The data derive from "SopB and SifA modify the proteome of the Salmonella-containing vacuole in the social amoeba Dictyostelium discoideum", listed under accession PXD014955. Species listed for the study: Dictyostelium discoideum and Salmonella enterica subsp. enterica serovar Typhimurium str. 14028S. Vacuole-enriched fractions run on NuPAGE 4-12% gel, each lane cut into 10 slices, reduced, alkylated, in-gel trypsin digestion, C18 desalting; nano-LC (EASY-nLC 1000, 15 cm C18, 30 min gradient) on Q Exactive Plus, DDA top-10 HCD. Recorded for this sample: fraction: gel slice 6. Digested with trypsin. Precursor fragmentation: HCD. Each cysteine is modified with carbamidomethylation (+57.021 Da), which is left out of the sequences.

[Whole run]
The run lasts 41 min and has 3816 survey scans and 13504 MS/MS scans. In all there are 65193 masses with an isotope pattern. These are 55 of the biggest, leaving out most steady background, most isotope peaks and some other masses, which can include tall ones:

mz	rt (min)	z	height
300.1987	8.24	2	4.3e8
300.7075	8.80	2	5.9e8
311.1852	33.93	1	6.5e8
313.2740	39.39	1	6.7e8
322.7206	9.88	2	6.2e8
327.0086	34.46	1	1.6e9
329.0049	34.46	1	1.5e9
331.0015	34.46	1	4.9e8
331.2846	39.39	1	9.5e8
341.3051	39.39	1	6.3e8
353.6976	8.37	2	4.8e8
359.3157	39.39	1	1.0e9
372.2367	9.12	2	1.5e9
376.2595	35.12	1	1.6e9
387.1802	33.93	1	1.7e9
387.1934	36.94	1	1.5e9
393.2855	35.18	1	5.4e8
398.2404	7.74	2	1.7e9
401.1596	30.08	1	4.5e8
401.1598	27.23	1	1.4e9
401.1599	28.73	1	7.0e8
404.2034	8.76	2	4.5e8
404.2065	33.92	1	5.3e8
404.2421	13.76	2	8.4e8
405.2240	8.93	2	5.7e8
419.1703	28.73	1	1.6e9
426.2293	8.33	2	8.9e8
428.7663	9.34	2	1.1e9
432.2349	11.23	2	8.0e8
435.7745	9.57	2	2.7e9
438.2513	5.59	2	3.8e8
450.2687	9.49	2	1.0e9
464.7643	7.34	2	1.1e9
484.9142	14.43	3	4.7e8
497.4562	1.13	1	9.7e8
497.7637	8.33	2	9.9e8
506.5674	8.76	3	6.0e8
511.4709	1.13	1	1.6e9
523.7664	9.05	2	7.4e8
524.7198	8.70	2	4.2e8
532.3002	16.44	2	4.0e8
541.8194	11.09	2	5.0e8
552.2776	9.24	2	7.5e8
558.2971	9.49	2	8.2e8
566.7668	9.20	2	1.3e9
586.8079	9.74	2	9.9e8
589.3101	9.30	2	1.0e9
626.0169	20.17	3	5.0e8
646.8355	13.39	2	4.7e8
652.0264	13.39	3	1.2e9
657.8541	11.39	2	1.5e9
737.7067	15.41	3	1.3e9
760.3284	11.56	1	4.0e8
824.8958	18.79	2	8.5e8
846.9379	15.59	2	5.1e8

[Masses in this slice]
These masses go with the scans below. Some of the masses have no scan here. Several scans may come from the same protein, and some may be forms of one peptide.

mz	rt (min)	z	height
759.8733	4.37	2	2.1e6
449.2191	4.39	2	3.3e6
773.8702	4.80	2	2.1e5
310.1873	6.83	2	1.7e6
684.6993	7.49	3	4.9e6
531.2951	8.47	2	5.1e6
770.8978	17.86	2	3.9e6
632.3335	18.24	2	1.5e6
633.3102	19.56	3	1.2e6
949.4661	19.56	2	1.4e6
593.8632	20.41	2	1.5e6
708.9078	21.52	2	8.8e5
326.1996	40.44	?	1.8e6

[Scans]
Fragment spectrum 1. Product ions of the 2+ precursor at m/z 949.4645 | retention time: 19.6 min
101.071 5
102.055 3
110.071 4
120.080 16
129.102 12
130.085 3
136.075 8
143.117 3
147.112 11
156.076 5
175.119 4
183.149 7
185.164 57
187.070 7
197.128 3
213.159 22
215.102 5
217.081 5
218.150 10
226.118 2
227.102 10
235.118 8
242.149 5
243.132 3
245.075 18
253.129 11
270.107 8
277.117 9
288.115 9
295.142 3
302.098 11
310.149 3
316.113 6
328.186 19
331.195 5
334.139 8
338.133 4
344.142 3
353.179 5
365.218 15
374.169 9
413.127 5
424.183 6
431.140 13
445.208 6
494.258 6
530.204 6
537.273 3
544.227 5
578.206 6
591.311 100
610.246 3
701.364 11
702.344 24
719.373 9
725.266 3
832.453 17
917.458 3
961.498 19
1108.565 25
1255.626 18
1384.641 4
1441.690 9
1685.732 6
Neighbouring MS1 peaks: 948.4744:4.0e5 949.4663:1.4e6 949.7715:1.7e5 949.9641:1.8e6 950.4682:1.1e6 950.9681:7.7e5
Interpreted peaks:
147.112 → y1
218.150 → y2
365.218 → y3
494.258 → y4
591.311 → y5
719.373 → y6
832.453 → y7
961.498 → y8
1108.565 → y9
1255.626 → y10
1441.690 → y12
213.159 → b2
328.186 → b3
129.102 → y1-H2O
130.085 → y1-NH3
701.364 → y6-H2O
702.344 → y6-NH3
185.164 → a2
187.070 → int(EG)
215.102 → int(VD)
217.081 → int(DE-CO)
226.118 → int(QP)
227.102 → int(PE)
242.149 → int(IQ)
243.132 → int(EI)
245.075 → int(DE)
277.117 → int(EF)
295.142 → int(FF)
302.098 → int(DEG)
316.113 → int(EGE)
334.139 → int(GEF)
344.142 → int(VDE)
374.169 → int(PEF)
424.183 → int(EFF)
431.140 → int(DEGE)
445.208 → int(PEFA)
537.273 → int(FFEI)
101.071 → Q immonium
102.055 → E immonium
120.080 → F immonium
Best match: IVDEGEFFEIQPEFAK
How sure: near certain, 99%
Could also be: none found
Protein: Propionyl-CoA carboxylase beta chain, mitochondrial (pccB, Q8T131)

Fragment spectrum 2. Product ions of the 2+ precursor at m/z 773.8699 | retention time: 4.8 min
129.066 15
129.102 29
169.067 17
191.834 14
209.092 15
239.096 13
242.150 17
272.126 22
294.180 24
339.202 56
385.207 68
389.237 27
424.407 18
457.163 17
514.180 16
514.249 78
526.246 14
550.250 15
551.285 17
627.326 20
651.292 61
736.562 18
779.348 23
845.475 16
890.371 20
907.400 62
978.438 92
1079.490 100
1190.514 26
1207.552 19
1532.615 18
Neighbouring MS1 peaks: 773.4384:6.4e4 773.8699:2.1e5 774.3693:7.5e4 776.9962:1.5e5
Interpreted peaks:
550.250 → y6
651.292 → y7
779.348 → y8
907.400 → y9
978.438 → y10
1079.490 → y11
1207.552 → y12
129.102 → y1-H2O
890.371 → y9-NH3
1190.514 → y12-NH3
209.092 → b2-H2O
551.285 → b5-H2O
242.150 → int(IQ)
339.202 → int(PIQ)
Best match: EPIQTAQQTGSSGS(fo)K
How sure: long shot, 30%
Could also be: EPIQTAQQTGS(fo)SGSK, long shot, 30%; EPIQTAQQTGSS(fo)GSK, long shot, 30%; something unlisted, long shot, 10%
The fragments leave the site open.
Protein: Small MutS related family protein (DDB_G0288821, Q54ID5)

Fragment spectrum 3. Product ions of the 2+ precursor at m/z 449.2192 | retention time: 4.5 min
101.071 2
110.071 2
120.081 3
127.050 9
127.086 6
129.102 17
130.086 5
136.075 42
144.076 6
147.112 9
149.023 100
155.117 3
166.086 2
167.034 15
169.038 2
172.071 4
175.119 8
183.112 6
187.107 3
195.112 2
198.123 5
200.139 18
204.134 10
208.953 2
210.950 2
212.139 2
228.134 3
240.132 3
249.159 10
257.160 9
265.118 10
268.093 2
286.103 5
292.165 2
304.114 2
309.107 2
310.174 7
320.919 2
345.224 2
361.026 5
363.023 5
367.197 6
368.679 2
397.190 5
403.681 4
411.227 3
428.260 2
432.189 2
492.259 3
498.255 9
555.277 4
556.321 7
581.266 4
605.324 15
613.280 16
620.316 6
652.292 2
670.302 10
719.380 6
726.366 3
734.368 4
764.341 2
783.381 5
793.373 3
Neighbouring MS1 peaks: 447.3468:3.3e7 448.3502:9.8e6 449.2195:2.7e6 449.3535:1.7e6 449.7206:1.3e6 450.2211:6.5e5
Interpreted peaks:
175.119 → y1
605.324 → y5
734.368 → y6
265.118 → a2
136.075 → Y immonium
Best match: YESTIER
How sure: toss-up, 40%
Could also be: something unlisted, toss-up, 60%
Protein: Propionyl-CoA carboxylase beta chain, mitochondrial (pccB, Q8T131), if the peptide is right

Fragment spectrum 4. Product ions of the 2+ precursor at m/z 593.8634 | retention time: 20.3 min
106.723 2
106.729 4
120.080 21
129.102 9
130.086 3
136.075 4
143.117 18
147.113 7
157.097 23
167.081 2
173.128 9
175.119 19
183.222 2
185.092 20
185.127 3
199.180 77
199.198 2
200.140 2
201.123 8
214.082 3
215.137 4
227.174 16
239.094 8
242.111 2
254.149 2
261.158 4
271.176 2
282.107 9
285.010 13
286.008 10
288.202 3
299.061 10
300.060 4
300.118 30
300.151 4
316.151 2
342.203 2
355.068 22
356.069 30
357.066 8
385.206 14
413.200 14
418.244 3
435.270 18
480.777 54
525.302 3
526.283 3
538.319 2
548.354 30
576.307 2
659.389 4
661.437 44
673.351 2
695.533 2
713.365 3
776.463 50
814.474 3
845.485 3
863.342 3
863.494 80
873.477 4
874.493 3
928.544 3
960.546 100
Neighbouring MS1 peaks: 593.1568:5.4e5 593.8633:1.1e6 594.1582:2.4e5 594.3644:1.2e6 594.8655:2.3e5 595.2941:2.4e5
Interpreted peaks:
175.119 → y1
288.202 → y2
435.270 → y3
548.354 → y4
661.437 → y5
776.463 → y6
863.494 → y7
960.546 → y8
480.777 → y8++
227.174 → b2
526.283 → b5
271.176 → y2-NH3
418.244 → y3-NH3
845.485 → y7-H2O
199.180 → a2
157.097 → int(PS-CO)
167.081 → int(PS-H2O)
185.092 → int(PS)
261.158 → int(IF)
282.107 → int(PSD-H2O)
300.118 → int(PSD)
316.151 → int(SDI)
342.203 → int(DII)
413.200 → int(LPSD)
673.351 → int(PSDIIF)
120.080 → F immonium
Best match: LLPSDIIFLR
How sure: near certain, 99%
Could also be: none found
Protein: BMS1-like ribosome biogenesis protein (bms1l, Q54JS8)

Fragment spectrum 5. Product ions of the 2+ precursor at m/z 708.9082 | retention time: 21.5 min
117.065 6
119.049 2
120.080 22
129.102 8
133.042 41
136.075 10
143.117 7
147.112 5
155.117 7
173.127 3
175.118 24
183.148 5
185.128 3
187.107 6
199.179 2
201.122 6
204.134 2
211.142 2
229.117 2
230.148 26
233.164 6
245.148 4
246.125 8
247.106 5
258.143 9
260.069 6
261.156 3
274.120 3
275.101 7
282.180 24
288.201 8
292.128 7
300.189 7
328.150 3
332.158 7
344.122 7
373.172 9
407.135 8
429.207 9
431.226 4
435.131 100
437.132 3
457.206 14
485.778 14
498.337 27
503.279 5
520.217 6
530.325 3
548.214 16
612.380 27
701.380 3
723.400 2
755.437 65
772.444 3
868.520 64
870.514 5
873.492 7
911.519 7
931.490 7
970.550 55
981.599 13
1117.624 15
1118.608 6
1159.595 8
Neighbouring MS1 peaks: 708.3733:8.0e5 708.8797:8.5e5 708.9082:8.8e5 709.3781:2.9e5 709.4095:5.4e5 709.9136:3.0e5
Interpreted peaks:
175.118 → y1
288.201 → y2
530.325 → y4
772.444 → y6
873.492 → y7
970.550 → y8
485.778 → y8++
1117.624 → y9
187.107 → b2
300.189 → b3
282.180 → b3-H2O
328.150 → int(PTE)
120.080 → F immonium
Best match: VSIFPTEILELR
How sure: near certain, 99%
Could also be: none found
Protein: Filamin/ABP280 repeat-containing protein (DDB_G0289585, Q54HA8)

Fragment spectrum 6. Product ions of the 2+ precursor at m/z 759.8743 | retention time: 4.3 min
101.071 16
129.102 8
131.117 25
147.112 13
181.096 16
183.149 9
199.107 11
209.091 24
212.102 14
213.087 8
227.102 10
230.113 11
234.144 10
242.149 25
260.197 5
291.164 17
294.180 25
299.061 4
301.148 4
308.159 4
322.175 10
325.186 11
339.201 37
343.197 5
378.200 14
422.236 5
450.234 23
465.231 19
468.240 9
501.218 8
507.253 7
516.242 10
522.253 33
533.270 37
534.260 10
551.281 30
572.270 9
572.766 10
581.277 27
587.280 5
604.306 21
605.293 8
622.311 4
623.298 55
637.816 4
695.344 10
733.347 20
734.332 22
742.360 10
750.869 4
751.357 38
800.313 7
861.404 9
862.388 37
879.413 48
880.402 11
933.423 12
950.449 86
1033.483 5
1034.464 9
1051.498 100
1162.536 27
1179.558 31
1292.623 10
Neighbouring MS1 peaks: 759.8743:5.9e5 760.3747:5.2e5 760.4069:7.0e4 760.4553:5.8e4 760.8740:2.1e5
Interpreted peaks:
147.112 → y1
234.144 → y2
291.164 → y3
378.200 → y4
465.231 → y5
522.253 → y6
623.298 → y7
751.357 → y8
879.413 → y9
950.449 → y10
1051.498 → y11
1179.558 → y12
695.344 → y14++
227.102 → b2
468.240 → b4
129.102 → y1-H2O
605.293 → y7-H2O
733.347 → y8-H2O
734.332 → y8-NH3
861.404 → y9-H2O
862.388 → y9-NH3
933.423 → y10-NH3
1033.483 → y11-H2O
1034.464 → y11-NH3
1162.536 → y12-NH3
581.277 → y12-H2O++
637.816 → y13-H2O++
209.091 → b2-H2O
322.175 → b3-H2O
450.234 → b4-H2O
551.281 → b5-H2O
622.311 → b6-H2O
199.107 → a2
750.869 → parent-H2O++
212.102 → int(QT-H2O)
230.113 → int(QT)
242.149 → int(IQ)
301.148 → int(QTA)
325.186 → int(IQT-H2O)
339.201 → int(PIQ)
343.197 → int(IQT)
101.071 → Q immonium
Best match: EPIQTAQQTGSSGSK
How sure: near certain, 99%
Could also be: none found
Protein: Small MutS related family protein (DDB_G0288821, Q54ID5)

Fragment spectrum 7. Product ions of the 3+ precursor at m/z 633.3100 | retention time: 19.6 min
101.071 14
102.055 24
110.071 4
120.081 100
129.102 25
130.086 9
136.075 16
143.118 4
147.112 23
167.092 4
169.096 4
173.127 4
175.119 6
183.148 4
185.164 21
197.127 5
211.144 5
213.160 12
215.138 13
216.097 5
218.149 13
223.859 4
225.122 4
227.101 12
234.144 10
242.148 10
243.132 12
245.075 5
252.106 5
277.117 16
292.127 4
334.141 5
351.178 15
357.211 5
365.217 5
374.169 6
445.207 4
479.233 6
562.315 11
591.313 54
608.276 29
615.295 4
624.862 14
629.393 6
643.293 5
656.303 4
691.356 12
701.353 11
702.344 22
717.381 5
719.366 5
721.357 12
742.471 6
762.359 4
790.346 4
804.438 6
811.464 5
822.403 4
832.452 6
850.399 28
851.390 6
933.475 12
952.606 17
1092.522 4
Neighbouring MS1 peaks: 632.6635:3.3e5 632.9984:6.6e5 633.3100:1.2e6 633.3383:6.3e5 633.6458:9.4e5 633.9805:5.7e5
Same neutral mass as scan 1, at another charge and at about the same time. Recurring here: scan 1's b2, y1, y2, y3, y5, y6 and y7.
Interpreted peaks:
147.112 → y1
218.149 → y2
365.217 → y3
591.313 → y5
719.366 → y6
832.452 → y7
721.357 → y12++
213.160 → b2
643.293 → b6
129.102 → y1-H2O
130.086 → y1-NH3
701.353 → y6-H2O
702.344 → y6-NH3
351.178 → y6-H2O++
185.164 → a2
615.295 → a6
215.138 → int(EI-CO)
225.122 → int(EI-H2O)
227.101 → int(PE)
242.148 → int(IQ)
243.132 → int(EI)
245.075 → int(DE)
277.117 → int(EF)
334.141 → int(GEF)
374.169 → int(PEF)
445.207 → int(PEFA)
101.071 → Q immonium
102.055 → E immonium
120.081 → F immonium
Best match: IVDEGEFFEIQPEFAK
How sure: near certain, 99%
Could also be: none found
Protein: Propionyl-CoA carboxylase beta chain, mitochondrial (pccB, Q8T131)

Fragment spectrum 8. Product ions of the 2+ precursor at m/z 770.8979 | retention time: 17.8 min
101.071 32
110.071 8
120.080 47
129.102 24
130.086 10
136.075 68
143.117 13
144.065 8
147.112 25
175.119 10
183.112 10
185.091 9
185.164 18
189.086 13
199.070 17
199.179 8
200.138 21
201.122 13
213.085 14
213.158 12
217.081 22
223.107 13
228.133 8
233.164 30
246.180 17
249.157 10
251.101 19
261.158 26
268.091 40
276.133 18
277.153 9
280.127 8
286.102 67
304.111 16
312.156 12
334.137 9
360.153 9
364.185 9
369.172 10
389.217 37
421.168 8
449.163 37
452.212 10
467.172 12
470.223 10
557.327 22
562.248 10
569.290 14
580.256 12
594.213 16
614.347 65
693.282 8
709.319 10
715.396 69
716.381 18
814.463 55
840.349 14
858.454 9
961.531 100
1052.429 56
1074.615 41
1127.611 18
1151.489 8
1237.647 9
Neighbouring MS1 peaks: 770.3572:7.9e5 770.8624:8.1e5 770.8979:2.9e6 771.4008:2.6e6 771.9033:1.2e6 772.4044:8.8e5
Interpreted peaks:
147.112 → y1
246.180 → y2
557.327 → y5
614.347 → y6
715.396 → y7
814.463 → y8
961.531 → y9
1074.615 → y10
217.081 → b2
304.111 → b3
467.172 → b4
580.256 → b5
129.102 → y1-H2O
130.086 → y1-NH3
199.070 → b2-H2O
286.102 → b3-H2O
449.163 → b4-H2O
562.248 → b5-H2O
709.319 → b6-H2O
189.086 → a2
183.112 → int(VT-H2O)
185.091 → int(PD-CO)
201.122 → int(VT)
213.085 → int(PD)
223.107 → int(SY-CO)
233.164 → int(LF-CO)
249.157 → int(YL-CO)
251.101 → int(SY)
261.158 → int(LF)
277.153 → int(YL)
312.156 → int(PDV)
364.185 → int(SYL)
369.172 → int(GPDV)
120.080 → F immonium
136.075 → Y immonium
Best match: DTSYLFVTGPDVVK
How sure: near certain, 99%
Could also be: none found
Protein: Propionyl-CoA carboxylase beta chain, mitochondrial (pccB, Q8T131)

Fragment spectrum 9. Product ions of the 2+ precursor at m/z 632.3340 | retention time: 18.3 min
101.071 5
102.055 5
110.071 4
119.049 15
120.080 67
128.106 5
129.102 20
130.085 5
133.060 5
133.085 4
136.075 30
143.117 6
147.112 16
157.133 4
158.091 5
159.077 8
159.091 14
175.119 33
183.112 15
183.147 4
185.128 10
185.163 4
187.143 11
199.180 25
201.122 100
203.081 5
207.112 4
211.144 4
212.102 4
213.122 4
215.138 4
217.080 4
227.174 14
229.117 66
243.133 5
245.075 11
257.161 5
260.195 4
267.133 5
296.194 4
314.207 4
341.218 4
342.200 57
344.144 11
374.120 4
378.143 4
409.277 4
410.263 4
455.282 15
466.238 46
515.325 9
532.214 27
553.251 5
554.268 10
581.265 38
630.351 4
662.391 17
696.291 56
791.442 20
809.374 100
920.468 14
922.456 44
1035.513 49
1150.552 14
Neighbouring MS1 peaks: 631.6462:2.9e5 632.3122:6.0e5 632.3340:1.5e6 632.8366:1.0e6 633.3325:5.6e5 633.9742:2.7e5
Interpreted peaks:
175.119 → y1
466.238 → y4
581.265 → y5
696.291 → y6
809.374 → y7
922.456 → y8
229.117 → b2
342.200 → b3
455.282 → b4
158.091 → y1-NH3
201.122 → a2
314.207 → a3
199.180 → int(LL-CO)
227.174 → int(LL)
344.144 → int(LDD)
120.080 → F immonium
Best match: LDLLLDDGSFR
How sure: near certain, 99%
Could also be: none found
Protein: Propionyl-CoA carboxylase beta chain, mitochondrial (pccB, Q8T131)

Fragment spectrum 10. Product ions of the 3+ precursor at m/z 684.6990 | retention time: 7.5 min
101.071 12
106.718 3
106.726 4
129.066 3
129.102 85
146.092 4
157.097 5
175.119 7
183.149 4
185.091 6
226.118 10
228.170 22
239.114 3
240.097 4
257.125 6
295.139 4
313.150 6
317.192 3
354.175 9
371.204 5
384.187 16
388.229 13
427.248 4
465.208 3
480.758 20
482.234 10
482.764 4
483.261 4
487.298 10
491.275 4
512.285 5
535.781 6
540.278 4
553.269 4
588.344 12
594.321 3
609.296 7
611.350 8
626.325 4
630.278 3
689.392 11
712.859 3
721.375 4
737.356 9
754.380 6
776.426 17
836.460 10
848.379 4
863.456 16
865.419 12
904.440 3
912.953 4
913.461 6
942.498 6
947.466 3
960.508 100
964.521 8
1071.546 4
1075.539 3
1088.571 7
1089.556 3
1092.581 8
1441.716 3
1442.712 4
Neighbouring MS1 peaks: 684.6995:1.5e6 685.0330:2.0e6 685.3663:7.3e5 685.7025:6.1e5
Interpreted peaks:
175.119 → y1
317.192 → y3
388.229 → y4
487.298 → y5
588.344 → y6
689.392 → y7
776.426 → y8
863.456 → y9
960.508 → y10
480.758 → y10++
1088.571 → y11
721.375 → y14++
228.170 → b2
611.350 → b6
836.460 → b8
964.521 → b9
482.764 → b9++
1092.581 → b10
371.204 → y4-NH3
942.498 → y10-H2O
1071.546 → y11-NH3
535.781 → y11-H2O++
712.859 → y14-NH3++
904.440 → y18-NH3++
594.321 → b6-NH3
157.097 → int(PS-CO)
185.091 → int(PS)
226.118 → int(PQ)
257.125 → int(QQ)
295.139 → int(PSQ-H2O)
313.150 → int(PSQ)
354.175 → int(PQQ)
384.187 → int(PSQA)
482.234 → int(PQQQ)
609.296 → int(PSQAPQ)
101.071 → Q immonium
483.261 → b9++ 13C
Best match: VKPSQAPQQQPSSTTVAAAR
How sure: near certain, 99%
Could also be: none found
Protein: Small MutS related family protein (DDB_G0288821, Q54ID5)

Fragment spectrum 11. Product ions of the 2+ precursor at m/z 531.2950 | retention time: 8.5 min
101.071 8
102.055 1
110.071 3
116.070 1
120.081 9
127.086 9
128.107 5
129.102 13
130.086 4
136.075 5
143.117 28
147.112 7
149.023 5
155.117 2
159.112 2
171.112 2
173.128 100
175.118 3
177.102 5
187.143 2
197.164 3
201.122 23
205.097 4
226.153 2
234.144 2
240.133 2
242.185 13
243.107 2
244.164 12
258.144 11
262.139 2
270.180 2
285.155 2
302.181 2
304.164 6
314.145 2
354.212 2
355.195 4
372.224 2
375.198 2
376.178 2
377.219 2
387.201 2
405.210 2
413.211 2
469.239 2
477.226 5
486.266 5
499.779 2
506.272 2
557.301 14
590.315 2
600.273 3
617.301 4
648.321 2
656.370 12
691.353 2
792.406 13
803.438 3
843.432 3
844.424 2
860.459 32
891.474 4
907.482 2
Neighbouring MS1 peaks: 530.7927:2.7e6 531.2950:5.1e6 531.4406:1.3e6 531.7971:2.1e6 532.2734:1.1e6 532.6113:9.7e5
Interpreted peaks:
147.112 → y1
244.164 → y2
372.224 → y3
486.266 → y4
557.301 → y5
656.370 → y6
803.438 → y7
860.459 → y8
201.122 → b2
258.144 → b3
405.210 → b4
129.102 → y1-H2O
130.086 → y1-NH3
226.153 → y2-H2O
354.212 → y3-H2O
355.195 → y3-NH3
469.239 → y4-NH3
843.432 → y8-NH3
240.133 → b3-H2O
387.201 → b4-H2O
173.128 → a2
377.219 → a4
143.117 → int(VA-CO)
171.112 → int(VA)
177.102 → int(GF-CO)
205.097 → int(GF)
243.107 → int(NQ)
285.155 → int(VAN)
304.164 → int(VGF)
314.145 → int(ANQ)
375.198 → int(GFVA)
413.211 → int(VANQ)
101.071 → Q immonium
120.081 → F immonium
Best match: TVGFVANQPK with an M+1 precursor
How sure: near certain, 99%
Could also be: none found
Protein: Propionyl-CoA carboxylase beta chain, mitochondrial (pccB, Q8T131)

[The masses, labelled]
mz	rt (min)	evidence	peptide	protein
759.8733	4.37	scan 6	EPIQTAQQTGSSGSK	Small MutS related family protein (Q54ID5)
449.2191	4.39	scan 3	YESTIER (only a guess)	pccB, if the peptide is right
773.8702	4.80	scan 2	EPIQTAQQTGSSGS(fo)K (site uncertain)	Small MutS related family protein (Q54ID5)
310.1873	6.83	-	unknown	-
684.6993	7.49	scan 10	VKPSQAPQQQPSSTTVAAAR	Small MutS related family protein (Q54ID5)
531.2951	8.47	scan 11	TVGFVANQPK with an M+1 precursor	pccB
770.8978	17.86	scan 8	DTSYLFVTGPDVVK	pccB
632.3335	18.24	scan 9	LDLLLDDGSFR	pccB
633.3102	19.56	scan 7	IVDEGEFFEIQPEFAK	pccB
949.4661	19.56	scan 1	IVDEGEFFEIQPEFAK	pccB
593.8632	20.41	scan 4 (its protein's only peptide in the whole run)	LLPSDIIFLR	bms1l (rests on one peptide)
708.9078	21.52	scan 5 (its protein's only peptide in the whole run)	VSIFPTEILELR	Filamin/ABP280 repeat-containing protein (Q54HA8) (rests on one peptide)
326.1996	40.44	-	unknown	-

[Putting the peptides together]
- Scans 1, 7, 8, 9 and 11: 4 peptides of Propionyl-CoA carboxylase beta chain, mitochondrial (pccB, Q8T131). These scans cover residues 89-99, 234-247, 337-352 and 365-374 of its 553 residues. Scan 3 may belong here too.
- Scans 2, 6 and 10: 2 peptides of Small MutS related family protein (DDB_G0288821, Q54ID5). These scans cover residues 15-34 and 64-78 of its 316 residues.